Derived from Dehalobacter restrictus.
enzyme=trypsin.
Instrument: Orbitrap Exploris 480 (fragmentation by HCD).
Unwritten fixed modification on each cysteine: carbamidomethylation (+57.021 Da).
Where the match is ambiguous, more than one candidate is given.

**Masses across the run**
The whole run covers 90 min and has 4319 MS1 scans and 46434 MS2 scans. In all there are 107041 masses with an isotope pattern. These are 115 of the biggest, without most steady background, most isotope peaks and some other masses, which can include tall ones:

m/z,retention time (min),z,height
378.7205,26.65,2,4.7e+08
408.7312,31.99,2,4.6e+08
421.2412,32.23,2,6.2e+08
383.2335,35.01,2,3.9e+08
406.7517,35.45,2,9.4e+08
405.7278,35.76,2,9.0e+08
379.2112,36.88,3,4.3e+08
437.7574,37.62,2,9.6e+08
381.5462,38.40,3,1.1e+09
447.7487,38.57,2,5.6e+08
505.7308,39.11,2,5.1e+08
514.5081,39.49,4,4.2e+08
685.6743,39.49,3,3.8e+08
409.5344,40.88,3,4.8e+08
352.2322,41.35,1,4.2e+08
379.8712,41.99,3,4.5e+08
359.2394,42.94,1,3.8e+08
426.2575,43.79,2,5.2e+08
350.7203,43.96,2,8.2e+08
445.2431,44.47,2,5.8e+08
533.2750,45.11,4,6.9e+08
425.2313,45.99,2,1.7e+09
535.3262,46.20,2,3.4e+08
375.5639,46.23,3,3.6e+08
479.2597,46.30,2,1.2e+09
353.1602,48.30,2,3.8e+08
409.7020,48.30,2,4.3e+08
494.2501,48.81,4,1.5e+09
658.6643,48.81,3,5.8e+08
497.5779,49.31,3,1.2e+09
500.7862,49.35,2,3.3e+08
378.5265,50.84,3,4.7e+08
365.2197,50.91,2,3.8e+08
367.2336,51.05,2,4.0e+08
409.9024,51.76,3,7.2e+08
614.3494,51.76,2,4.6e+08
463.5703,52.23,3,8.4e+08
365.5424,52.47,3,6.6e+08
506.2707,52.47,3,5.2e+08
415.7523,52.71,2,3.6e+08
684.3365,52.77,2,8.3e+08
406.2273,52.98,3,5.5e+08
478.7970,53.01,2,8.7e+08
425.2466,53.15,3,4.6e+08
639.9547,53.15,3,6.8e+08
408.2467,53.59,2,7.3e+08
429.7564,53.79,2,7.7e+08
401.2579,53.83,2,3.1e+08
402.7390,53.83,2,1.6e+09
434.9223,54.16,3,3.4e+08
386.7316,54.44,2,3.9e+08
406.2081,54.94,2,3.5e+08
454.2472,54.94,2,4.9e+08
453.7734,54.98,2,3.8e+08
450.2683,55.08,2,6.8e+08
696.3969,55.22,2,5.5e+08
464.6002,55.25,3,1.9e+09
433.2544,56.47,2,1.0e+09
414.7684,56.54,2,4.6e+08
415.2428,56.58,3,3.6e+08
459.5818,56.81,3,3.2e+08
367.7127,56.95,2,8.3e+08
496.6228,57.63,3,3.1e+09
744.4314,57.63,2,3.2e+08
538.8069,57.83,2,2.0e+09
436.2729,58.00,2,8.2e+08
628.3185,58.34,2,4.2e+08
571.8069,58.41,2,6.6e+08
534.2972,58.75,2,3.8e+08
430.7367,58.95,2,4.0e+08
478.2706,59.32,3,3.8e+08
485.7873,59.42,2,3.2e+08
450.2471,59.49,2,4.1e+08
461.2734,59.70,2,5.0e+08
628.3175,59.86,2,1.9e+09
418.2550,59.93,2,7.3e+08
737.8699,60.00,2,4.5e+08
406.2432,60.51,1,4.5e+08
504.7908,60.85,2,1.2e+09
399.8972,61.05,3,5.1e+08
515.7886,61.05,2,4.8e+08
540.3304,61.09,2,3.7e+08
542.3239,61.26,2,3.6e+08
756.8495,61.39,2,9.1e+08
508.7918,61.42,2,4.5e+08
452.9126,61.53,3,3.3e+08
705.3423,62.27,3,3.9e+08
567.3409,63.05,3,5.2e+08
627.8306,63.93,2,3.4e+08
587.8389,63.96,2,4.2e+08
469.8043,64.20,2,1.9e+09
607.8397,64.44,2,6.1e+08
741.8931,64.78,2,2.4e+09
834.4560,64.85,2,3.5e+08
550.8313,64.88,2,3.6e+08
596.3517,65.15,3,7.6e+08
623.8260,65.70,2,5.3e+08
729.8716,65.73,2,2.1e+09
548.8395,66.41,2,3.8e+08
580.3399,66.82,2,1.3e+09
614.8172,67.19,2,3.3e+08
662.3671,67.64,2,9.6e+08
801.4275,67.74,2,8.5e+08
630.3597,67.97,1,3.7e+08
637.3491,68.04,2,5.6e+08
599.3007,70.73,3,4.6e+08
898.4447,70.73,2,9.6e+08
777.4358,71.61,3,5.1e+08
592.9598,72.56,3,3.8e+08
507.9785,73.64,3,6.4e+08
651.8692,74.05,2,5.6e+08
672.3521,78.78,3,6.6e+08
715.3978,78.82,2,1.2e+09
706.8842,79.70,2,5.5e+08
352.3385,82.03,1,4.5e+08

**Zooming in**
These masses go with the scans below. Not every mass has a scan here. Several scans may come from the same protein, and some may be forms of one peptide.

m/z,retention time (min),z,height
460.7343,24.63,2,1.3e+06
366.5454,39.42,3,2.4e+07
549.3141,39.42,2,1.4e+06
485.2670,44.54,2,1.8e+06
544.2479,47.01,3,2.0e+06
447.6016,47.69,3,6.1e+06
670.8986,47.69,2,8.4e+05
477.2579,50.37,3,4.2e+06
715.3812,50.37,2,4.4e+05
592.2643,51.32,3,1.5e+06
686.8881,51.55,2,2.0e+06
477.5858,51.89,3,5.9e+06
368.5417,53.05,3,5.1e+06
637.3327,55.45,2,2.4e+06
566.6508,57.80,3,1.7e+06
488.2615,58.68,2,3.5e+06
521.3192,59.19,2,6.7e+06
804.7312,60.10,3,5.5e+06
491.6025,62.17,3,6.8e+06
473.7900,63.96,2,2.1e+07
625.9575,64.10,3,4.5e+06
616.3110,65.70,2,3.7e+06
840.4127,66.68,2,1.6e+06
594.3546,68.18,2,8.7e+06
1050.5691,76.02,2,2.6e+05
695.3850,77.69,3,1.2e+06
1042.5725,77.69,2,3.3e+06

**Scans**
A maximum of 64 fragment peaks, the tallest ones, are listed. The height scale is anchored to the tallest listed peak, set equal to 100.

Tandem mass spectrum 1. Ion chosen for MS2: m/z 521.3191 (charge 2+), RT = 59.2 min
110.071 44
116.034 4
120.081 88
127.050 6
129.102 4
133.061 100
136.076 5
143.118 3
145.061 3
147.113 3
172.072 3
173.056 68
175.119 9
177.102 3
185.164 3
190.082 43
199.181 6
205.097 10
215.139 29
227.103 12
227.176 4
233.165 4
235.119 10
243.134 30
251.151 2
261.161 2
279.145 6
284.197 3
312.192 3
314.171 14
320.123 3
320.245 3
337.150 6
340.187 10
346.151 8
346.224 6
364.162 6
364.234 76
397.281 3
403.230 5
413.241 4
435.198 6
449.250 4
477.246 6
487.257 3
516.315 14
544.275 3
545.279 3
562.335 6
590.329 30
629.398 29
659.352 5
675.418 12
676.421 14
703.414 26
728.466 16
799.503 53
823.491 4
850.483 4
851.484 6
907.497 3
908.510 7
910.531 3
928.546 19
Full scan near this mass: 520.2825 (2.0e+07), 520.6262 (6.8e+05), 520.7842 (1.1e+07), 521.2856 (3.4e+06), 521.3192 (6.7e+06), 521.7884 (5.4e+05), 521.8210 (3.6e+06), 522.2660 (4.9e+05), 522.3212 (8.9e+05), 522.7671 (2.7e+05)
Assignments: 175.119 y1 +R, 403.230 y3 +VE, 516.315 y4 +L, 629.398 y5 +I, 728.466 y6 +V, 799.503 y7 +A, 928.546 y8 +E, 243.134 b2 +IE, 314.171 b3 +A, 413.241 b4 +V, 910.531 y8-H2O, 215.139 a2, 284.197 int AVI, 397.281 int AVIL
Call: IEAVILVER [99%]
From: GTPase Era (era, A0A857DER0)
Probable co-eluting peptide: IIHPEIFGN, charge 2, m/z 520.28; its peaks: 133.061 y1, 190.082 y2, 227.176 b2, 337.150 y3, 364.234 b3, 590.329 b5, 703.414 b6, 850.483 b7

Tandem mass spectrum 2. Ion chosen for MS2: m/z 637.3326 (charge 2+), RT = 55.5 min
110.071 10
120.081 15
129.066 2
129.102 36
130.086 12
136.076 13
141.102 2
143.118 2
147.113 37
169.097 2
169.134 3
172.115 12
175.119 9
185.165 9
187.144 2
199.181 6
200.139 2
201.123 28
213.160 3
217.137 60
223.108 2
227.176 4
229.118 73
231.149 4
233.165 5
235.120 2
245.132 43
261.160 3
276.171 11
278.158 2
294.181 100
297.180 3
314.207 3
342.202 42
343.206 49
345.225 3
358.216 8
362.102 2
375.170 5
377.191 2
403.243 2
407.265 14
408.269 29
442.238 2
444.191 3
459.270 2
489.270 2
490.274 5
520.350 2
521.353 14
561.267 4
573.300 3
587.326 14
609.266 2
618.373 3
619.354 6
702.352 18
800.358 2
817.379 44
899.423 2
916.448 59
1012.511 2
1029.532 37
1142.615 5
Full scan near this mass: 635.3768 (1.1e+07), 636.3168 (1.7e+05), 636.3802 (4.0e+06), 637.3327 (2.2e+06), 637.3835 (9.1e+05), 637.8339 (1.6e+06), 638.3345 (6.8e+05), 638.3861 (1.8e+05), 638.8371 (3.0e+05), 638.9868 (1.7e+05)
Assignments: 175.119 y1 +R, 345.225 y3 +GI, 459.270 y4 +N, 587.326 y5 +Q, 702.352 y6 +D, 817.379 y7 +D, 916.448 y8 +V, 1029.532 y9 +I, 1142.615 y10 +L, 245.132 b2 +ML, 358.216 b3 +I, 442.238 y4-NH3, 800.358 y7-NH3, 899.423 y8-NH3, 1012.511 y9-NH3, 217.137 a2
Call: MLIVDDQNGIR [99%]
From: Stage 0 sporulation protein A homolog (GQ588_14435, A0A857DLS0)

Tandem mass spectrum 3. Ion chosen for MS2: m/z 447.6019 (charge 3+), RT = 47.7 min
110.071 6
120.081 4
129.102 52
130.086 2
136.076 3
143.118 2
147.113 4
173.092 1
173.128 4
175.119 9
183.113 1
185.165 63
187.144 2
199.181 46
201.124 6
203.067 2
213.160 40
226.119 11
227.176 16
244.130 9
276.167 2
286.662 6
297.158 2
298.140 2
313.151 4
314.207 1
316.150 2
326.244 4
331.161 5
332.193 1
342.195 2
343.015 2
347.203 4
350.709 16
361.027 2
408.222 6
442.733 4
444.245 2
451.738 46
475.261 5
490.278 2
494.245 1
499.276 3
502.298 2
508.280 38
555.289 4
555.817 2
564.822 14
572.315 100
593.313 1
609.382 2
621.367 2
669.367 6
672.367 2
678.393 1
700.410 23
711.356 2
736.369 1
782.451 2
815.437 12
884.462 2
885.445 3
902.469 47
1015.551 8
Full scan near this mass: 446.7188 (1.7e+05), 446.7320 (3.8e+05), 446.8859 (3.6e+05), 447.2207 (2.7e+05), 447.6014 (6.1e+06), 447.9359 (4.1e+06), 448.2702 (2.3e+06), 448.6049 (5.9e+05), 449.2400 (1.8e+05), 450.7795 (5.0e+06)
Assignments: 175.119 y1 +R, 276.167 y2 +T, 347.203 y3 +A, 475.261 y4 +Q, 572.315 y5 +P, 286.662 y5 2+, 700.410 y6 +K, 350.709 y6 2+, 815.437 y7 +D, 408.222 y7 2+, 902.469 y8 +S, 451.738 y8 2+, 1015.551 y9 +I, 508.280 y9 2+, 564.822 y10 2+ +I, 621.367 y11 2+ +L, 213.160 b2 +VL, 326.244 b3 +I, 555.289 y5-NH3, 342.195 y6-NH3 2+, 884.462 y8-H2O, 885.445 y8-NH3, 442.733 y8-H2O 2+, 499.276 y9-H2O 2+, 555.817 y10-H2O 2+, 185.165 a2, 173.092 int AT, 173.128 int IS-CO, 183.113 int IS-H2O, 199.181 int LI-CO, 201.124 int IS, 203.067 int SD, 226.119 int PQ, 227.176 int LI, 244.130 int DK, 297.158 int PQA, 298.140 int ISD-H2O, 313.151 int SDK-H2O, 314.207 int IIS, 316.150 int ISD, 331.161 int SDK, 444.245 int ISDK
Call: VLIISDKPQATR [99%]
From: GTPase Era (era, A0A857DER0)

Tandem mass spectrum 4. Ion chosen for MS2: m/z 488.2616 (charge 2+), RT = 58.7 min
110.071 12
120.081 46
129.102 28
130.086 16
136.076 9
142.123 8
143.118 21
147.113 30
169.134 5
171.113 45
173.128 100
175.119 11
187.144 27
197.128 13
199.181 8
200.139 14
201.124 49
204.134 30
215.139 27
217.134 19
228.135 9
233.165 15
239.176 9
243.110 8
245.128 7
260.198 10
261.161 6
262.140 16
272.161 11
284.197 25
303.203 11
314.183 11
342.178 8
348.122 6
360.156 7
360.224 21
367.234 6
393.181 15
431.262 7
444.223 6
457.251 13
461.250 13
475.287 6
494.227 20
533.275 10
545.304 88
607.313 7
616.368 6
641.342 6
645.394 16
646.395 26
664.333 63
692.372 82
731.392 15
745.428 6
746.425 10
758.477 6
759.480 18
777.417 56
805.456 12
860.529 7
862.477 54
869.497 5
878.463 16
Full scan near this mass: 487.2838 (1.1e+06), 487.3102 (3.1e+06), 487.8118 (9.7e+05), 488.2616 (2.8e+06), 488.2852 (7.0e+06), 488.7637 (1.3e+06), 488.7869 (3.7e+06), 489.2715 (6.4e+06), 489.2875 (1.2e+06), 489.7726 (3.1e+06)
Assignments: 147.113 y1 +K, 260.198 y2 +L, 616.368 y5 +LNE, 731.392 y6 +D, 878.463 y7 +F, 245.128 b2 +PF, 360.156 b3 +D, 129.102 y1-H2O, 130.086 y1-NH3, 217.134 a2, 120.081 immonium F
Call: PFDLNELK [75%]
From: Stage 0 sporulation protein A homolog (GQ588_14435, A0A857DLS0), if the peptide is right

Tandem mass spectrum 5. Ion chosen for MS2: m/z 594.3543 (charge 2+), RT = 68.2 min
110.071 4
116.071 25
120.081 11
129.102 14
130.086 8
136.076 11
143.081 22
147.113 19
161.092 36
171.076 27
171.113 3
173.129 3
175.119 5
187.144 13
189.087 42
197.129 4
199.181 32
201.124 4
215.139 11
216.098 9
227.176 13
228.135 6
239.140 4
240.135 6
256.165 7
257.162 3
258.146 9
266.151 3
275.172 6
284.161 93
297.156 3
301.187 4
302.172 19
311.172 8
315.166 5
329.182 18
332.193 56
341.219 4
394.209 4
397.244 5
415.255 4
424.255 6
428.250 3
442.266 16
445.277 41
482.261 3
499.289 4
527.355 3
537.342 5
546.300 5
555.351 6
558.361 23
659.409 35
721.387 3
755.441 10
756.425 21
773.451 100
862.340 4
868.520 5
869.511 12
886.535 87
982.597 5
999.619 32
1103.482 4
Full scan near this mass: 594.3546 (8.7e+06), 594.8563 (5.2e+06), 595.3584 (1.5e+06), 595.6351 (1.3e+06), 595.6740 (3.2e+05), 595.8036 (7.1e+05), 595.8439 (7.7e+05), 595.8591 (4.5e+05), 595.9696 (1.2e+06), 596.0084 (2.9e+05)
Assignments: 147.113 y1 +K, 275.172 y2 +Q, 332.193 y3 +G, 445.277 y4 +L, 558.361 y5 +L, 659.409 y6 +T, 773.451 y7 +N, 886.535 y8 +L, 999.619 y9 +L, 189.087 b2 +ST, 302.172 b3 +L, 415.255 b4 +L, 129.102 y1-H2O, 130.086 y1-NH3, 257.162 y2-H2O, 258.146 y2-NH3, 315.166 y3-NH3, 428.250 y4-NH3, 755.441 y7-H2O, 756.425 y7-NH3, 868.520 y8-H2O, 869.511 y8-NH3, 982.597 y9-NH3, 171.076 b2-H2O, 284.161 b3-H2O, 397.244 b4-H2O, 161.092 a2, 171.113 int LG, 187.144 int TL-CO, 197.129 int TL-H2O, 199.181 int LL-CO, 215.139 int TL, 216.098 int NT, 227.176 int LL, 228.135 int LN, 311.172 int LNT-H2O, 329.182 int LNT, 341.219 int LLN, 442.266 int TLLN
Call: STLLNTLLGQK [99%]
From: GTPase Era (era, A0A857DER0)

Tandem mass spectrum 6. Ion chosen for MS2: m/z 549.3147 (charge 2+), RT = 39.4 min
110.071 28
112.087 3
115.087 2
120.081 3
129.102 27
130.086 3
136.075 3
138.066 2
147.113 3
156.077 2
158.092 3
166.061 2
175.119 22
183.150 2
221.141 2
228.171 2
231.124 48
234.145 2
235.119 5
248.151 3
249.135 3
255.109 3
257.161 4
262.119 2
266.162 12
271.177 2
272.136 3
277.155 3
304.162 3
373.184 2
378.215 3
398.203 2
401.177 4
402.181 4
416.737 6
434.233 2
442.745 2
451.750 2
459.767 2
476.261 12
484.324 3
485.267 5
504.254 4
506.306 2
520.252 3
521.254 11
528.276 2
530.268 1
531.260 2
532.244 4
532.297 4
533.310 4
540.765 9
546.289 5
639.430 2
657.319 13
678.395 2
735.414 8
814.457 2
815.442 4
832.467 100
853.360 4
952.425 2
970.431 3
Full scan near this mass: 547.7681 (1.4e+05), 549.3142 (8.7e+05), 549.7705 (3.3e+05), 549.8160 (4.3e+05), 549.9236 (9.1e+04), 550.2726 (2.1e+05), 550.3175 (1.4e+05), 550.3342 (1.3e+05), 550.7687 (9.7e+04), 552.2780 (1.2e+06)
Assignments: 175.119 y1 +R, 506.306 y4 +AFL, 678.395 y6 +TA, 735.414 y7 +G, 832.467 y8 +P, 416.737 y8 2+, 485.267 y9 2+ +H, 266.162 b2 +KH, 158.092 y1-NH3, 271.177 y2-NH3, 814.457 y8-H2O, 815.442 y8-NH3, 476.261 y9-H2O 2+, 248.151 b2-H2O, 249.135 b2-NH3, 504.254 b5-NH3, 235.119 int HP, 398.203 int PGTAA, 110.071 immonium H, 112.087 immonium R-NH3, 120.081 immonium F
Call: KHPGTAAFLR [99%]
From: MerR family transcriptional regulator (GQ588_08335, A0A857DJ51)

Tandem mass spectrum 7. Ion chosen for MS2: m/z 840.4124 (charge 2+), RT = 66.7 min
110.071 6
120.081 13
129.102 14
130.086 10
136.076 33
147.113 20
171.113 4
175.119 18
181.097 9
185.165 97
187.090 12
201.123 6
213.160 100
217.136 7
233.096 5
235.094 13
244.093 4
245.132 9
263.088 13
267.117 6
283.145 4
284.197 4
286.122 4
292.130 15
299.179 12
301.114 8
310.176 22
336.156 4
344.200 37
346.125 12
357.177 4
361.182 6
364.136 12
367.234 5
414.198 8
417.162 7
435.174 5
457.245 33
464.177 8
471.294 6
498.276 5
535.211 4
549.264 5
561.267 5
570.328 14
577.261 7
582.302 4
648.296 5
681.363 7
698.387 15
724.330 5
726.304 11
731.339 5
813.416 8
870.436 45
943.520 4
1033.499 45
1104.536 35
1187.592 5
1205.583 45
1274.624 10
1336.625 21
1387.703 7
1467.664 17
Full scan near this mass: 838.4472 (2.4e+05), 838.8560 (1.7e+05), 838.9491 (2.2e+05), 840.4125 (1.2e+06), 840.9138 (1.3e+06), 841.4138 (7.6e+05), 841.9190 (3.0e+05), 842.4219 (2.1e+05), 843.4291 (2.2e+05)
Assignments: 147.113 y1 +K, 310.176 y2 +Y, 457.245 y3 +F, 570.328 y4 +I, 698.387 y5 +Q, 813.416 y6 +D, 870.436 y7 +G, 1033.499 y8 +Y, 1104.536 y9 +A, 1205.583 y10 +T, 1336.625 y11 +M, 1467.664 y12 +M, 213.160 b2 +VI, 344.200 b3 +M, 129.102 y1-H2O, 130.086 y1-NH3, 681.363 y5-NH3, 185.165 a2, 217.136 int IM-CO, 233.096 int MT, 235.094 int MM-CO, 244.093 int DQ, 245.132 int IM, 263.088 int MM, 292.130 int AYG, 301.114 int GDQ, 336.156 int TAY, 346.125 int MMT-H2O, 357.177 int DQI, 364.136 int MMT, 414.198 int GDQI, 435.174 int MMTA, 464.177 int YGDQ, 120.081 immonium F, 136.076 immonium Y
Call: VIMMTAYGDQIFYK [99%]
From: Stage 0 sporulation protein A homolog (GQ588_14435, A0A857DLS0)

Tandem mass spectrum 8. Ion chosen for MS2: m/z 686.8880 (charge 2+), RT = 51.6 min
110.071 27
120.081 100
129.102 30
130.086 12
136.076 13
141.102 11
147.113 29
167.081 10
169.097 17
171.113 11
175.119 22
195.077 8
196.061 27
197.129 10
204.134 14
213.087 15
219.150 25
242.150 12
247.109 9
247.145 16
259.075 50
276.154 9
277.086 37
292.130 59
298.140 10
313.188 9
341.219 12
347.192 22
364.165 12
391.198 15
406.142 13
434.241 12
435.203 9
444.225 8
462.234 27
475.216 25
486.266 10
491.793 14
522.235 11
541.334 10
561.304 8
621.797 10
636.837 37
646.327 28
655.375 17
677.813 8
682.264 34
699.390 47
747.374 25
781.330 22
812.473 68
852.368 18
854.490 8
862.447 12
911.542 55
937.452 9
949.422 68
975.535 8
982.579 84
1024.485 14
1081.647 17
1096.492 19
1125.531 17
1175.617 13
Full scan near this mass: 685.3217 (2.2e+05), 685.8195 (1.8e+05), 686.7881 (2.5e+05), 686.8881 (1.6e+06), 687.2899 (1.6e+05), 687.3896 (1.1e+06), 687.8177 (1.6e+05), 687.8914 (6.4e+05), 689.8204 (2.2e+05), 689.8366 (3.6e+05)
Assignments: 147.113 y1 +K, 204.134 y2 +G, 486.266 y5 +PNA, 699.390 y7 +GR, 812.473 y8 +I, 911.542 y9 +V, 982.579 y10 +A, 491.793 y10 2+, 1081.647 y11 +V, 292.130 b3 +SGF, 391.198 b4 +V, 462.234 b5 +A, 561.304 b6 +V, 129.102 y1-H2O, 130.086 y1-NH3, 444.225 b5-H2O, 434.241 a5, 171.113 int VA, 219.150 int FV-CO, 247.145 int FV, 341.219 int AVIG, 120.081 immonium F
Call: SGFVAVIGRPNAGK [99%]
From: GTPase Era (era, A0A857DER0)

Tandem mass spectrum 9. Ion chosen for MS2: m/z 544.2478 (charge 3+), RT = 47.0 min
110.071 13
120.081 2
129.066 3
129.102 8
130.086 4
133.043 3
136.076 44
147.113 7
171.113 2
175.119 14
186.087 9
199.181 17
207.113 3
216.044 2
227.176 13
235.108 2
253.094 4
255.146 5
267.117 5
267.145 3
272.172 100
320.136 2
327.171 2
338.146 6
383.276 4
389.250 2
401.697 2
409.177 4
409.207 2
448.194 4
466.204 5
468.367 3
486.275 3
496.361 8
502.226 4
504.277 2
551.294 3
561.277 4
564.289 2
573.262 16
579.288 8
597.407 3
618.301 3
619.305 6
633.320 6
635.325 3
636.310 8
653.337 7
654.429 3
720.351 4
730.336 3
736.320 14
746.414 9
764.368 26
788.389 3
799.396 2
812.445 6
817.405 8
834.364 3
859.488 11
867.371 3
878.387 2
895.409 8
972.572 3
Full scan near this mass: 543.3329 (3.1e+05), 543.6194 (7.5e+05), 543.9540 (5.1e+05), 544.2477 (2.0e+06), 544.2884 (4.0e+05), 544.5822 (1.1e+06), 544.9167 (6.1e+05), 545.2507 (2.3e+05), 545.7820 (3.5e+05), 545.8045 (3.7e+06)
Assignments: 175.119 y1 +R, 272.172 y2 +P, 502.226 y4 +DD, 573.262 y5 +A, 736.320 y6 +Y, 867.371 y7 +M, 338.146 b3 +EAH, 466.204 b5 +AG, 579.288 b6 +L, 636.310 b7 +G, 764.368 b8 +Q, 895.409 b9 +M, 255.146 y2-NH3, 320.136 b3-H2O, 448.194 b5-H2O, 561.277 b6-H2O, 618.301 b7-H2O, 878.387 b9-NH3, 551.294 a6, 129.066 int AG, 171.113 int GL, 186.087 int GQ, 207.113 int YA-CO, 235.108 int YA, 110.071 immonium H, 136.076 immonium Y
Call: EAHAGLGQMYADDPR [99%]
From: MerR family transcriptional regulator (GQ588_08335, A0A857DJ51)

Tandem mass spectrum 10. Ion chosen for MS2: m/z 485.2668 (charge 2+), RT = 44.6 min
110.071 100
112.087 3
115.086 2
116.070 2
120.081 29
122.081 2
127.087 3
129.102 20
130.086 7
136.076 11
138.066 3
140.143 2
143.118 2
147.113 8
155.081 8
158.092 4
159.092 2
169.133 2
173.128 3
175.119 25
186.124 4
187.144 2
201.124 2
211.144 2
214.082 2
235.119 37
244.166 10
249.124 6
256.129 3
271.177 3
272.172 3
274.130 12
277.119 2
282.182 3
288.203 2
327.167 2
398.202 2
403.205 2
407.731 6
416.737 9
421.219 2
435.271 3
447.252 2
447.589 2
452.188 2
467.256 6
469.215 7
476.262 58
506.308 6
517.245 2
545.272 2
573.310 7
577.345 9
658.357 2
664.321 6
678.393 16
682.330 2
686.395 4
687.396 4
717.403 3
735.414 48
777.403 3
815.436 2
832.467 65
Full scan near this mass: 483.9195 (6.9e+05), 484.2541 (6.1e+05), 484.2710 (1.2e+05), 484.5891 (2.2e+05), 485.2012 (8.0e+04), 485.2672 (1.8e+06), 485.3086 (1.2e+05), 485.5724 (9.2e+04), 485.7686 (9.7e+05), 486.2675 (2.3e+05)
Against scan 6, this peptide measures about 128.10 Da lighter. Recurring here: scan 6's y1, y4, y6, y7, y8 and y8 2+.
Assignments: 175.119 y1 +R, 288.203 y2 +L, 435.271 y3 +F, 506.308 y4 +A, 577.345 y5 +A, 678.393 y6 +T, 735.414 y7 +G, 832.467 y8 +P, 416.737 y8 2+, 235.119 b2 +HP, 682.330 b7, 158.092 y1-NH3, 271.177 y2-NH3, 717.403 y7-H2O, 815.436 y8-NH3, 407.731 y8-H2O 2+, 274.130 b3-H2O, 664.321 b7-H2O, 777.403 b8-H2O, 476.262 prec-H2O 2+, 127.087 int PG-CO, 155.081 int PG, 256.129 int PGT, 327.167 int PGTA, 398.202 int PGTAA, 545.272 int PGTAAF, 110.071 immonium H, 112.087 immonium R-NH3, 120.081 immonium F
Call: HPGTAAFLR [99%]
From: MerR family transcriptional regulator (GQ588_08335, A0A857DJ51)

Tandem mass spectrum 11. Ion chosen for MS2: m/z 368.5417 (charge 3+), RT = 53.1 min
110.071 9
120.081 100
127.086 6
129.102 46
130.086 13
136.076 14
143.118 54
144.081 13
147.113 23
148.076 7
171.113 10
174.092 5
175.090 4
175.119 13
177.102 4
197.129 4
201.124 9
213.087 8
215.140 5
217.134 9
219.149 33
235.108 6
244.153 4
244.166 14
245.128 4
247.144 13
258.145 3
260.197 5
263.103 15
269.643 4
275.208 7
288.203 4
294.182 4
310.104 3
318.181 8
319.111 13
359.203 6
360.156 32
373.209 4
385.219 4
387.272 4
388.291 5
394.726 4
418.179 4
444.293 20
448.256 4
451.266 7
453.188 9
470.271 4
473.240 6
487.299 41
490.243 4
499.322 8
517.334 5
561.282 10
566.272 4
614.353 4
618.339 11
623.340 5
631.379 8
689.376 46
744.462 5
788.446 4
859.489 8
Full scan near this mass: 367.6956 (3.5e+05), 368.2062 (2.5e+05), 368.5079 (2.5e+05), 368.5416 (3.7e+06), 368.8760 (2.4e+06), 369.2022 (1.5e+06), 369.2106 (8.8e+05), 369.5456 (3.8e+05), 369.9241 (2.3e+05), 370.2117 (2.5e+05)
Assignments: 147.113 y1 +K, 275.208 y2 +K, 388.291 y3 +L, 517.334 y4 +E, 631.379 y5 +N, 744.462 y6 +L, 859.489 y7 +D, 245.128 b2 +PF, 360.156 b3 +D, 473.240 b4 +L, 129.102 y1-H2O, 130.086 y1-NH3, 499.322 y4-H2O, 614.353 y5-NH3, 217.134 a2, 120.081 immonium F
Call: PFDLNELKK [99%]
From: Stage 0 sporulation protein A homolog (GQ588_14435, A0A857DLS0)

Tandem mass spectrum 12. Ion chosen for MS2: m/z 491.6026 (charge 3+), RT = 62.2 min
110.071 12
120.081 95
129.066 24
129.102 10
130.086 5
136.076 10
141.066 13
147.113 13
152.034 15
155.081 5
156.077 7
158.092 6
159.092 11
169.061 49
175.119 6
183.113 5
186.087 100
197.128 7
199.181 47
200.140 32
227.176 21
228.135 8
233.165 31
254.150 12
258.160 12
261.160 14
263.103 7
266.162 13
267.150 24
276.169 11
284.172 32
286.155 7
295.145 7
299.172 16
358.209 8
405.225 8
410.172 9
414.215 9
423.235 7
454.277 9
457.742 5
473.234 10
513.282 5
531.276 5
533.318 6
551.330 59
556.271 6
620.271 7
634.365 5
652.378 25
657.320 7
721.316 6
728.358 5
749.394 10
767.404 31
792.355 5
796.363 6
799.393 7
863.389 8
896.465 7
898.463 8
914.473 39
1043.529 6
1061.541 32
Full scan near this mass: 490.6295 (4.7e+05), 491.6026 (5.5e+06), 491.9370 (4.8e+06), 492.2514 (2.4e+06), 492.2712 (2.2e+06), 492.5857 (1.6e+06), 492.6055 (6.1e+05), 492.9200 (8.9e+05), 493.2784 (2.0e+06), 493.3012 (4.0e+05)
Assignments: 147.113 y1 +K, 284.172 y2 +H, 454.277 y4 +GI, 551.330 y5 +P, 276.169 y5 2+, 652.378 y6 +T, 767.404 y7 +D, 914.473 y8 +F, 457.742 y8 2+, 1061.541 y9 +F, 531.276 y9 2+, 186.087 b2 +GQ, 299.172 b3 +I, 129.102 y1-H2O, 130.086 y1-NH3, 266.162 y2-H2O, 634.365 y6-H2O, 749.394 y7-H2O, 896.465 y8-H2O, 1043.529 y9-H2O, 169.061 b2-NH3, 158.092 a2, 155.081 int PG, 199.181 int II-CO, 227.176 int II, 233.165 int IF-CO, 261.160 int IF, 263.103 int FD, 267.150 int FF-CO, 295.145 int FF, 405.225 int PGIH, 410.172 int FFD, 110.071 immonium H, 120.081 immonium F
Call: GQIIFFDTPGIHK [99%]
From: GTPase Era (era, A0A857DER0)

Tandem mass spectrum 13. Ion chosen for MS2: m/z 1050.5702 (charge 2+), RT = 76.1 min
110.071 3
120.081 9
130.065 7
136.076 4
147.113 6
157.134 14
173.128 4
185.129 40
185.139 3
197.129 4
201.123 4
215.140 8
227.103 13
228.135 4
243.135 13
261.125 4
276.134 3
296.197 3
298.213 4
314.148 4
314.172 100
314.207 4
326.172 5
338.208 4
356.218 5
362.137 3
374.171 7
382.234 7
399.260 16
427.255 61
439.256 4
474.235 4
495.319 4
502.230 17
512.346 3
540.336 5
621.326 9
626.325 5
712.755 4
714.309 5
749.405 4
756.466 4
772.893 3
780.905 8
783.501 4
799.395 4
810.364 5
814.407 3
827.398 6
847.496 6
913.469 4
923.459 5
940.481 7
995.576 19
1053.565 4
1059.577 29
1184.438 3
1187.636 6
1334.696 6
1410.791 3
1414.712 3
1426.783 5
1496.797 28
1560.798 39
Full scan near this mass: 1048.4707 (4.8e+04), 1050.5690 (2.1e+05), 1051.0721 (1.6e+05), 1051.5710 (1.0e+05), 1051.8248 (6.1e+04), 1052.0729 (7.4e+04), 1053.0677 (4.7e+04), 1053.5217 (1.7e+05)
Assignments: 147.113 y1 +K, 621.326 y5, 847.496 y7 +LI, 1059.577 y9 +PD, 1187.636 y10 +Q, 1334.696 y11 +F, 1560.798 y13 +PE, 780.905 y13 2+, 185.129 b2 +AL, 314.172 b3 +E, 427.255 b4 +I, 540.336 b5 +I, 783.501 y7-CH4SO, 995.576 y9-CH4SO, 1496.797 y13-CH4SO, 157.134 a2, 399.260 a4, 512.346 a5, 215.140 int LE-CO, 227.103 int PE, 243.135 int LE, 261.125 int IM(+15.99), 276.134 int FQ, 326.172 int PDL, 338.208 int LEI-H2O, 356.218 int LEI, 362.137 int M(+15.99)DV, 374.171 int PEF, 439.256 int PDLI, 502.230 int PEFQ, 714.309 int PEFQPD, 120.081 immonium F
Call: ALEIIPEFQPDLIIM(+15.99)DVK [99%]
From: Stage 0 sporulation protein A homolog (GQ588_14435, A0A857DLS0)

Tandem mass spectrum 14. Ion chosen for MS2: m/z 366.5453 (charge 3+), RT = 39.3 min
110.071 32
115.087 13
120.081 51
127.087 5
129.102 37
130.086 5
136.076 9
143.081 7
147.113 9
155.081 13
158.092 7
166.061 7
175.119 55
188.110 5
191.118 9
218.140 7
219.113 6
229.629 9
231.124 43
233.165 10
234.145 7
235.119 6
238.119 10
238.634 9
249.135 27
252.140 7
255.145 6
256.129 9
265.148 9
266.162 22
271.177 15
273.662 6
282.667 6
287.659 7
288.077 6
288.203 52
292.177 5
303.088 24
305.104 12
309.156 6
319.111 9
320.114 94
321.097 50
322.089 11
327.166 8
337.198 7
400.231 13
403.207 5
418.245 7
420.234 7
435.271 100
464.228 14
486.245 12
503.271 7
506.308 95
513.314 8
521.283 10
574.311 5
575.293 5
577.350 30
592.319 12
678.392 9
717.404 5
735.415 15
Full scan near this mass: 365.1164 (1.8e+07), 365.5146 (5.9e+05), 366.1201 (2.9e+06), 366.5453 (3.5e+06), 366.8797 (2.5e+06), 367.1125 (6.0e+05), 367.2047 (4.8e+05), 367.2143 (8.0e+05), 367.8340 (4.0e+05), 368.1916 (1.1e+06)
Same neutral mass as scan 6, in a different charge state and at about the same time. Shared peaks include that scan's b2, y1, y4, y6 and y7.
Assignments: 175.119 y1 +R, 288.203 y2 +L, 435.271 y3 +F, 218.140 y3 2+, 506.308 y4 +A, 577.350 y5 +A, 678.392 y6 +T, 735.415 y7 +G, 266.162 b2 +KH, 420.234 b4 +PG, 521.283 b5 +T, 592.319 b6 +A, 158.092 y1-NH3, 271.177 y2-NH3, 418.245 y3-NH3, 717.404 y7-H2O, 249.135 b2-NH3, 403.207 b4-NH3, 503.271 b5-H2O, 252.140 b5-H2O 2+, 574.311 b6-H2O, 575.293 b6-NH3, 287.659 b6-H2O 2+, 115.087 int AA-CO, 127.087 int PG-CO, 143.081 int AA, 155.081 int PG, 191.118 int AF-CO, 219.113 int AF, 235.119 int HP, 238.119 int PGT-H2O, 256.129 int PGT, 327.166 int PGTA, 110.071 immonium H, 120.081 immonium F
Call: KHPGTAAFLR [99%]
From: MerR family transcriptional regulator (GQ588_08335, A0A857DJ51)

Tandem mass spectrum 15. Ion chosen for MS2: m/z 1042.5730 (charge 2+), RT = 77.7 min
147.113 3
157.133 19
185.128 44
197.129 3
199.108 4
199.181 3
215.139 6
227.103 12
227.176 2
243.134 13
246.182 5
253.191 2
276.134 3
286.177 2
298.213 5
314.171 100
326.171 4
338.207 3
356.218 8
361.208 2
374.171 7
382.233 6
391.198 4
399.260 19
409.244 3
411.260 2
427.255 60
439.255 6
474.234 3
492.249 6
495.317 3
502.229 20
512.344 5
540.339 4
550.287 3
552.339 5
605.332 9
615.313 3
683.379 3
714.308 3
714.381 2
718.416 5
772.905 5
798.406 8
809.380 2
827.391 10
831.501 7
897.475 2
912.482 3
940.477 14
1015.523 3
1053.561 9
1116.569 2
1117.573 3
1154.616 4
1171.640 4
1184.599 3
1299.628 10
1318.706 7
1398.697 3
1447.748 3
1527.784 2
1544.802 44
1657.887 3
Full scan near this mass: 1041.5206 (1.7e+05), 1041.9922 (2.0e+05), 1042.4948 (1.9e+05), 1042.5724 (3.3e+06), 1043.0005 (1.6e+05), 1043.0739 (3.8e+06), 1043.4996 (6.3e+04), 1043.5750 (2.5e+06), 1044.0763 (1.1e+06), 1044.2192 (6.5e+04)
Relative to scan 13, the neutral mass is about 15.99 Da lighter. The peaks in common include scan 13's b2, b3, b4, b5 and y1. Moved by the same mass: that scan's y5 to 605.332, y7 to 831.501, y10 to 1171.640, y11 to 1318.706, y13 to 1544.802.
Assignments: 147.113 y1 +K, 246.182 y2 +V, 361.208 y3 +D, 492.249 y4 +M, 605.332 y5 +I, 718.416 y6 +I, 831.501 y7 +L, 1171.640 y10 +QPD, 1318.706 y11 +F, 1447.748 y12 +E, 1544.802 y13 +P, 772.905 y13 2+, 1657.887 y14 +I, 185.128 b2 +AL, 314.171 b3 +E, 427.255 b4 +I, 540.339 b5 +I, 474.234 y4-H2O, 1154.616 y10-NH3, 1527.784 y13-NH3, 409.244 b4-H2O, 157.133 a2, 286.177 a3, 399.260 a4, 512.344 a5, 199.108 int PE-CO, 199.181 int II-CO, 215.139 int LE-CO, 227.103 int PE, 227.176 int II, 243.134 int LE, 276.134 int FQ, 326.171 int PDL, 338.207 int LEI-H2O, 356.218 int LEI, 374.171 int PEF, 439.255 int PDLI, 502.229 int PEFQ, 552.339 int PDLII, 683.379 int PDLIIM, 714.308 int PEFQPD
Call: ALEIIPEFQPDLIIMDVK [99%]
From: Stage 0 sporulation protein A homolog (GQ588_14435, A0A857DLS0)

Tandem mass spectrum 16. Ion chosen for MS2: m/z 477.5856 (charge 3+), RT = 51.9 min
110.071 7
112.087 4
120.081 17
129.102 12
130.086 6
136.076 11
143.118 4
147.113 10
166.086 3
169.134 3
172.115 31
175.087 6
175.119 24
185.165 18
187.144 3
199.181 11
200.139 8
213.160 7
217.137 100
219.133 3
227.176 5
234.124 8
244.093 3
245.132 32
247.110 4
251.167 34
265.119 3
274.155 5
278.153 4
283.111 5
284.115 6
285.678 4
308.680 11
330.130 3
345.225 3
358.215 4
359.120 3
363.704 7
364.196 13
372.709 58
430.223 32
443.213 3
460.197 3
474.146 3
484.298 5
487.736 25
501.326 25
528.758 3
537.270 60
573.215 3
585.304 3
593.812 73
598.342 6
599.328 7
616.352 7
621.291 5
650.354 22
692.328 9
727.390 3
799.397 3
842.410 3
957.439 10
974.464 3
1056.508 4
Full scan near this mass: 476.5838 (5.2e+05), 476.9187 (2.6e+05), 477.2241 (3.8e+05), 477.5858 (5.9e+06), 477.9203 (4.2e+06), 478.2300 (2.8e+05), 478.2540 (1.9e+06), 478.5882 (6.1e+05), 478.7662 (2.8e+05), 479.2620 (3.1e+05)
Relative to scan 2, the neutral mass is about 157.08 Da heavier. Shared peaks include that scan's b2, b3 and y1. Moved by the same mass: scan 2's y4 to 616.352 (y5 here), y7 to 974.464 (y8 here).
Assignments: 175.119 y1 +R, 501.326 y4 +GIR, 251.167 y4 2+, 616.352 y5 +N(+0.98), 308.680 y5 2+, 372.709 y6 2+ +Q, 430.223 y7 2+ +D, 974.464 y8 +D, 487.736 y8 2+, 537.270 y9 2+ +V, 593.812 y10 2+ +I, 650.354 y11 2+ +L, 245.132 b2 +ML, 358.215 b3 +I, 484.298 y4-NH3, 599.328 y5-NH3, 727.390 y6-NH3, 364.196 y6-NH3 2+, 842.410 y7-NH3, 957.439 y8-NH3, 1056.508 y9-NH3, 528.758 y9-NH3 2+, 585.304 y10-NH3 2+, 217.137 a2, 185.165 int IV-CO, 199.181 int LI-CO, 213.160 int IV, 227.176 int LI, 244.093 int DQ, 330.130 int VDD, 359.120 int DDQ, 443.213 int IVDD, 474.146 int DDQN(+0.98), 112.087 immonium R-NH3
Call: MLIVDDQN(+0.98)GIRR [99%]
From: Stage 0 sporulation protein A homolog (GQ588_14435, A0A857DLS0)

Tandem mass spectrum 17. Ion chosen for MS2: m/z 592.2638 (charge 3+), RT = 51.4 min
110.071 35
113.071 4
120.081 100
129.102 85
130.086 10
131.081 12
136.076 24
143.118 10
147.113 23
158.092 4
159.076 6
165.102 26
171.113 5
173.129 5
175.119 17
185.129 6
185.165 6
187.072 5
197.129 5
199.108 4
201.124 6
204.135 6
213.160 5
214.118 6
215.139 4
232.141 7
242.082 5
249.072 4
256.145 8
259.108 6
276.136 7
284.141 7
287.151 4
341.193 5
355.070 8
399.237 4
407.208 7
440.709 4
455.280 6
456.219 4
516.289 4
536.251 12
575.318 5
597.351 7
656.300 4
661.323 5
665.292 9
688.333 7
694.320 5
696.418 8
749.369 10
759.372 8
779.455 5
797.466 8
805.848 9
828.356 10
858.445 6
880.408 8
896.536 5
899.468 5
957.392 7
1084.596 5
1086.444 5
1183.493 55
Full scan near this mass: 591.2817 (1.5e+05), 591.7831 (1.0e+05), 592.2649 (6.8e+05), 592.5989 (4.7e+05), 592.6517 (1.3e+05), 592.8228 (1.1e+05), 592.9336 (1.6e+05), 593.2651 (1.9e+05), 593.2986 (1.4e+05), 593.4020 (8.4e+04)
Assignments: 175.119 y1 +R, 407.208 y3 +MT, 536.251 y4 +E, 665.292 y5 +E, 828.356 y6 +Y, 957.392 y7 +E, 1086.444 y8 +E, 1183.493 y9 +P, 656.300 y10 2+ +K, 276.136 b2 +FQ, 158.092 y1-NH3, 805.848 y13-NH3 2+, 259.108 b2-NH3, 120.081 immonium F, 136.076 immonium Y
Call: FQGMKPEEYEEMTR [99%]
From: MerR family transcriptional regulator (GQ588_08335, A0A857DJ51)

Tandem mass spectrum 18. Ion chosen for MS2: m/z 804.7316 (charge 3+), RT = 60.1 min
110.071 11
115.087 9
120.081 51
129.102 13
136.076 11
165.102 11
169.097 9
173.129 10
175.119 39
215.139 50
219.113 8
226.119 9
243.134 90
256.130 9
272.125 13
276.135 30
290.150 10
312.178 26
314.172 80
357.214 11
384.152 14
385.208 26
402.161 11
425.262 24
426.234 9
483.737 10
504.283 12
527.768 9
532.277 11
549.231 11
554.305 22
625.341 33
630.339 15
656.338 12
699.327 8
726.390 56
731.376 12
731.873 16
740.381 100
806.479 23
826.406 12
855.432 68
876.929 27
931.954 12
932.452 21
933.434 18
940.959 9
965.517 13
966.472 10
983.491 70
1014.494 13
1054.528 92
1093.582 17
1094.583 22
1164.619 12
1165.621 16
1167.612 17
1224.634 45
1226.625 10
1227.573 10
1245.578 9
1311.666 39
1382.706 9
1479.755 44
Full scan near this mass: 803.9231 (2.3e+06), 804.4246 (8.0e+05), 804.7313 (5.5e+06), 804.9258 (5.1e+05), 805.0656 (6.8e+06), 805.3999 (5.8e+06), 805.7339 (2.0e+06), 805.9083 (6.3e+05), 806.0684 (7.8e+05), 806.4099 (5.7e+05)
Assignments: 175.119 y1 +R, 312.178 y2 +H, 425.262 y3 +L, 554.305 y4 +E, 625.341 y5 +A, 726.390 y6 +T, 855.432 y7 +E, 983.491 y8 +Q, 1054.528 y9 +A, 527.768 y9 2+, 1167.612 y10 +L, 1224.634 y11 +G, 1311.666 y12 +S, 656.338 y12 2+, 1382.706 y13 +A, 1479.755 y14 +P, 740.381 y14 2+, 826.406 y16 2+ +GD, 876.929 y17 2+ +T, 940.959 y18 2+ +Q, 1014.494 y19 2+ +F, 243.134 b2 +LE, 314.172 b3 +A, 385.208 b4 +A, 532.277 b5 +F, 933.434 b9, 1245.578 b13, 966.472 y8-NH3, 483.737 y8-NH3 2+, 731.376 y14-H2O 2+, 731.873 y14-NH3 2+, 931.954 y18-H2O 2+, 932.452 y18-NH3 2+, 1227.573 b13-H2O, 215.139 a2, 357.214 a4, 504.283 a5, 169.097 int PA, 219.113 int AF, 256.130 int PAS, 272.125 int EAA, 276.135 int FQ, 290.150 int AAF, 402.161 int QTGD, 426.234 int PASGL, 110.071 immonium H, 120.081 immonium F
Call: LEAAFQTGDPASGLAQETAELHR [99%]
From: MerR family transcriptional regulator (GQ588_08335, A0A857DJ51)

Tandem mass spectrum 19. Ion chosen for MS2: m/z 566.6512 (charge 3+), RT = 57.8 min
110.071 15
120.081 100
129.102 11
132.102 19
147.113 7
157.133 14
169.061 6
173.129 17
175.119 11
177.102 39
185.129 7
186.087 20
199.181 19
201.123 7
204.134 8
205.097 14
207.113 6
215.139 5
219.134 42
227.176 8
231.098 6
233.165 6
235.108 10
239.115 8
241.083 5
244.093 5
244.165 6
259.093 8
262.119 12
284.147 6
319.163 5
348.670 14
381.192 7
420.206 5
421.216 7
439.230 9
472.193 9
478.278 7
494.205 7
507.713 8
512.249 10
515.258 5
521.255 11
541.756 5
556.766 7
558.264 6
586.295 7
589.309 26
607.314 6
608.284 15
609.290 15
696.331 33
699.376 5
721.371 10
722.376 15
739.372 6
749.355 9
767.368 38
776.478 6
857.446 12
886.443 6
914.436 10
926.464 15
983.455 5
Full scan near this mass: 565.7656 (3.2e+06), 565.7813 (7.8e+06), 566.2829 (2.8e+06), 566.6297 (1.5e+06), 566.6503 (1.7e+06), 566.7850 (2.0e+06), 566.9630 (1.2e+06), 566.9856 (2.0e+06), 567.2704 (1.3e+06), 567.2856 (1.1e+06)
Assignments: 147.113 y1 +K, 244.165 y2 +P, 776.478 y7, 186.087 b2 +GQ, 129.102 y1-H2O, 169.061 b2-NH3, 110.071 immonium H, 120.081 immonium F
Call: GQIIFFDTPGIHKPK [35%]
From: GTPase Era (era, A0A857DER0), if the peptide is right
Probable co-eluting peptide: EELIENLGTIAHSGSK, charge 3, m/z 566.63; its peaks: 259.093 b2, 515.258 y5, 586.295 y6, 699.376 y7, 857.446 y9

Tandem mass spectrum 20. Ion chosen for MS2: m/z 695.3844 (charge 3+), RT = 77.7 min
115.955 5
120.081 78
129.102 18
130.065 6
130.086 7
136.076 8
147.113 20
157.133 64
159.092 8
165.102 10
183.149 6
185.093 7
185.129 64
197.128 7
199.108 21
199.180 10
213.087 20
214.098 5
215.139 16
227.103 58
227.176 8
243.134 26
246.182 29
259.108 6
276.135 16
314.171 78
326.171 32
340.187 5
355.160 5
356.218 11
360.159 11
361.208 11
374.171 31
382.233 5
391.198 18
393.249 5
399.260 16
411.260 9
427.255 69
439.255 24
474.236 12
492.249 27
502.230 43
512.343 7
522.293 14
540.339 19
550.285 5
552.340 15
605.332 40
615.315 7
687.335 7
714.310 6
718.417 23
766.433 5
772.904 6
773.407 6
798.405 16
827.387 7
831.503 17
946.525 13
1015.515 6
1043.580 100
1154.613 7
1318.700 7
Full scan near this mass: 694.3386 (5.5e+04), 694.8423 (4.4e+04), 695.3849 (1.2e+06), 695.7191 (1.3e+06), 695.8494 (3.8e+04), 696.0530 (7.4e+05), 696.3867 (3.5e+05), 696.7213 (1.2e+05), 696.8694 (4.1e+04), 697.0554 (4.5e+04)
Same neutral mass as scan 15, in a different charge state and at about the same time. Recurring here: that scan's y2, y3, y4, y5, y6, y7, y11 and y13 2+.
Assignments: 147.113 y1 +K, 246.182 y2 +V, 361.208 y3 +D, 492.249 y4 +M, 605.332 y5 +I, 718.417 y6 +I, 831.503 y7 +L, 946.525 y8 +D, 1043.580 y9 +P, 522.293 y9 2+, 1318.700 y11 +FQ, 772.904 y13 2+ +PE, 185.129 b2 +AL, 314.171 b3 +E, 427.255 b4 +I, 540.339 b5 +I, 766.433 b7 +PE, 129.102 y1-H2O, 130.086 y1-NH3, 474.236 y4-H2O, 1154.613 y10-NH3, 157.133 a2, 399.260 a4, 512.343 a5, 185.093 int PD-CO, 199.108 int PE-CO, 199.180 int II-CO, 213.087 int PD, 215.139 int LE-CO, 227.103 int PE, 227.176 int II, 243.134 int LE, 276.135 int FQ, 326.171 int PDL, 340.187 int IPE, 356.218 int LEI, 360.159 int IMD, 374.171 int PEF, 439.255 int PDLI, 502.230 int PEFQ, 552.340 int PDLII, 714.310 int PEFQPD, 120.081 immonium F, 773.407 y13 2+ iso1
Call: ALEIIPEFQPDLIIMDVK [99%]
From: Stage 0 sporulation protein A homolog (GQ588_14435, A0A857DLS0)

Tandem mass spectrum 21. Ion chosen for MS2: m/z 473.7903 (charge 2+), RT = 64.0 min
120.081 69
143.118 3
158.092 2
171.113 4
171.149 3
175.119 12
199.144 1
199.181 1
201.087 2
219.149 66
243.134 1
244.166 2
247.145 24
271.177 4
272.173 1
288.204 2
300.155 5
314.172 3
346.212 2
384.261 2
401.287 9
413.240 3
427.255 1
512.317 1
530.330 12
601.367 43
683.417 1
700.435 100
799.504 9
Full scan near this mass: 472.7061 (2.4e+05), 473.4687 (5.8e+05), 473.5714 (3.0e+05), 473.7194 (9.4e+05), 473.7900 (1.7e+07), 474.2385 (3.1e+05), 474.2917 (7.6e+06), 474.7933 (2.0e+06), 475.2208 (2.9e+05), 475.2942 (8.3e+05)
Assignments: 175.119 y1 +R, 288.204 y2 +I, 401.287 y3 +L, 530.330 y4 +E, 601.367 y5 +A, 700.435 y6 +V, 799.504 y7 +V, 247.145 b2 +FV, 346.212 b3 +V, 158.092 y1-NH3, 271.177 y2-NH3, 384.261 y3-NH3, 512.317 y4-H2O, 219.149 a2, 143.118 int VA-CO, 171.113 int VA, 171.149 int VV-CO, 199.144 int VV, 201.087 int AE, 243.134 int EL, 300.155 int VAE, 314.172 int AEL, 413.240 int VAEL, 427.255 int AELI, 120.081 immonium F
Call: FVVAELIR [99%]
From: GTPase Era (era, A0A857DER0)

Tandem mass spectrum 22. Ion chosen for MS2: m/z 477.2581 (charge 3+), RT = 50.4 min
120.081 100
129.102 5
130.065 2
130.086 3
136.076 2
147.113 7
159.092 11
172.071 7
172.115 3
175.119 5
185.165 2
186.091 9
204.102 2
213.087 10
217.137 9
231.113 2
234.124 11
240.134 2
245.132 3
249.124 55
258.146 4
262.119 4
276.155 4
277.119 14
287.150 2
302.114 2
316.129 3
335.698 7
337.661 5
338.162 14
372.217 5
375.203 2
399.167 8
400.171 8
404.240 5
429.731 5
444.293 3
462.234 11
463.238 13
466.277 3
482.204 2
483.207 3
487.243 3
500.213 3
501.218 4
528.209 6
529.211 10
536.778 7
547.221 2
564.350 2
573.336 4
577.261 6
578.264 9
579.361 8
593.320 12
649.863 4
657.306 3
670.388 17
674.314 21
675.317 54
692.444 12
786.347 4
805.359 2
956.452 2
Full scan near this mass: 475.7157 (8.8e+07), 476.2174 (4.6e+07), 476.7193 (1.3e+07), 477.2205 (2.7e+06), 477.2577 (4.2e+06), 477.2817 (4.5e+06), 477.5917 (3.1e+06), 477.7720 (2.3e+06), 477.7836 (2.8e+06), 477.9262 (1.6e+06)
Relative to scan 16, this peptide measures about 0.98 Da lighter. Recurring here: that scan's b2 and y1. Moved by the same mass, divided by the ion's charge: that scan's y6 2+ to 372.217, y7 2+ to 429.731, y8 2+ to 487.243, y9 2+ to 536.778, y10 2+ to 593.320.
Assignments: 175.119 y1 +R, 372.217 y6 2+, 429.731 y7 2+ +D, 487.243 y8 2+ +D, 536.778 y9 2+ +V, 593.320 y10 2+ +I, 649.863 y11 2+ +L, 245.132 b2 +ML, 956.452 y8-NH3, 217.137 a2
Call: MLIVDDQNGIRR [90%]
From: Stage 0 sporulation protein A homolog (GQ588_14435, A0A857DLS0)
Probable co-eluting peptide: NFLLYRK, charge 2, m/z 477.28; its peaks: 147.113 y1, 262.119 b2, 375.203 b3, 466.277 y3, 579.361 y4, 692.444 y5

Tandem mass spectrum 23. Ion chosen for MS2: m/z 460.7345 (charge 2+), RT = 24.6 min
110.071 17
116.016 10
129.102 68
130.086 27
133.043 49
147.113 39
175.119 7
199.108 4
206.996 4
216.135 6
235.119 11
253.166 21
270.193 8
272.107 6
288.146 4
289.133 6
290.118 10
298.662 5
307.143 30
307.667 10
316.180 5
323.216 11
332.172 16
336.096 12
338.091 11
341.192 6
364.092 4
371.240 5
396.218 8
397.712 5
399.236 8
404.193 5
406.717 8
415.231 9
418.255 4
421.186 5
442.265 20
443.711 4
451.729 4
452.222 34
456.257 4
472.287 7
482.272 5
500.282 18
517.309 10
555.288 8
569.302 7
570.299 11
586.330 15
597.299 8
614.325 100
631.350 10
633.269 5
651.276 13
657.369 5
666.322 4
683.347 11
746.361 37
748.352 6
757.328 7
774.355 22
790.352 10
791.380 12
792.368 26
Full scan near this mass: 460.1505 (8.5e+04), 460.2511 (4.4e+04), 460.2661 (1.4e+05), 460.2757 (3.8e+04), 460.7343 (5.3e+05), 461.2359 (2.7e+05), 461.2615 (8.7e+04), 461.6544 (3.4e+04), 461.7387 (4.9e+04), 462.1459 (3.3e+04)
Assignments: 147.113 y1 +K, 307.143 y2 +C, 421.186 y3 +N, 651.276 y5 +ET, 404.193 y6 2+ +R, 270.193 b2 +LR, 399.236 b3 +E, 500.282 b4 +T, 614.325 b5 +N, 307.667 b5 2+, 774.355 b6 +C, 129.102 y1-H2O, 130.086 y1-NH3, 289.133 y2-H2O, 290.118 y2-NH3, 633.269 y5-H2O, 790.352 y6-NH3, 253.166 b2-NH3, 482.272 b4-H2O, 597.299 b5-NH3, 298.662 b5-H2O 2+, 757.328 b6-NH3, 371.240 a3, 472.287 a4, 586.330 a5, 746.361 a6, 451.729 prec-H2O 2+, 452.222 prec-NH3 2+, 133.043 immonium C(cam)
Call: LRETNCK [99%]
From: Stage 0 sporulation protein A homolog (GQ588_14435, A0A857DLS0)

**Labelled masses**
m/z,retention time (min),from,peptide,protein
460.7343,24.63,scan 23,LRETNCK,Stage 0 sporulation protein A homolog (A0A857DLS0)
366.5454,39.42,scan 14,KHPGTAAFLR,MerR family transcriptional regulator (A0A857DJ51)
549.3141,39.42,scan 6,KHPGTAAFLR,MerR family transcriptional regulator (A0A857DJ51)
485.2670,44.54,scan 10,HPGTAAFLR,MerR family transcriptional regulator (A0A857DJ51)
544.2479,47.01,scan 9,EAHAGLGQMYADDPR,MerR family transcriptional regulator (A0A857DJ51)
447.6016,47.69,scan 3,VLIISDKPQATR,era
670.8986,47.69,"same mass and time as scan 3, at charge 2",VLIISDKPQATR,era
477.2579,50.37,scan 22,MLIVDDQNGIRR,Stage 0 sporulation protein A homolog (A0A857DLS0)
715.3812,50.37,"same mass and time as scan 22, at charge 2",MLIVDDQNGIRR,Stage 0 sporulation protein A homolog (A0A857DLS0)
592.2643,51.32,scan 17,FQGMKPEEYEEMTR,MerR family transcriptional regulator (A0A857DJ51)
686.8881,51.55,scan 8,SGFVAVIGRPNAGK,era
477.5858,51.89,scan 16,MLIVDDQN(+0.98)GIRR,Stage 0 sporulation protein A homolog (A0A857DLS0)
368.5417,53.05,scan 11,PFDLNELKK,Stage 0 sporulation protein A homolog (A0A857DLS0)
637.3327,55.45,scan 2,MLIVDDQNGIR,Stage 0 sporulation protein A homolog (A0A857DLS0)
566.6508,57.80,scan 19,GQIIFFDTPGIHKPK (only a guess),"era, if the peptide is right"
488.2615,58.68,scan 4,PFDLNELK (uncertain),"Stage 0 sporulation protein A homolog (A0A857DLS0), if the peptide is right"
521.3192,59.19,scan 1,IEAVILVER,era
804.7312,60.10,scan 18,LEAAFQTGDPASGLAQETAELHR,MerR family transcriptional regulator (A0A857DJ51)
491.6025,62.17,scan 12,GQIIFFDTPGIHK,era
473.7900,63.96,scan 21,FVVAELIR,era
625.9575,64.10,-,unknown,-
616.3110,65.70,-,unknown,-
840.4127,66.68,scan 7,VIMMTAYGDQIFYK,Stage 0 sporulation protein A homolog (A0A857DLS0)
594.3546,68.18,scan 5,STLLNTLLGQK,era
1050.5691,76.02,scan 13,ALEIIPEFQPDLIIM(+15.99)DVK,Stage 0 sporulation protein A homolog (A0A857DLS0)
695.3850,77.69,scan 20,ALEIIPEFQPDLIIMDVK,Stage 0 sporulation protein A homolog (A0A857DLS0)
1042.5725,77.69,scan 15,ALEIIPEFQPDLIIMDVK,Stage 0 sporulation protein A homolog (A0A857DLS0)

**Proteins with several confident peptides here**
- Scans 1, 3, 5, 8, 12 and 21: 6 peptides of GTPase Era (era, A0A857DER0). These scans cover residues 11-47, 59-71, 194-201 and 232-240 of its 305 residues. Scan 19 may belong here too.
- Scans 2, 7, 11, 13, 15, 16, 20, 22 and 23: 6 peptides of Stage 0 sporulation protein A homolog (GQ588_14435, A0A857DLS0). These scans cover residues 4-15, 37-54, 67-73, 76-89 and 103-111 of its 125 residues. Scan 4 may belong here too.
- Scans 6, 9, 10, 14, 17 and 18: 5 peptides of MerR family transcriptional regulator (GQ588_08335, A0A857DJ51). These scans cover residues 164-177, 186-208, 221-235 and 243-252 of its 263 residues.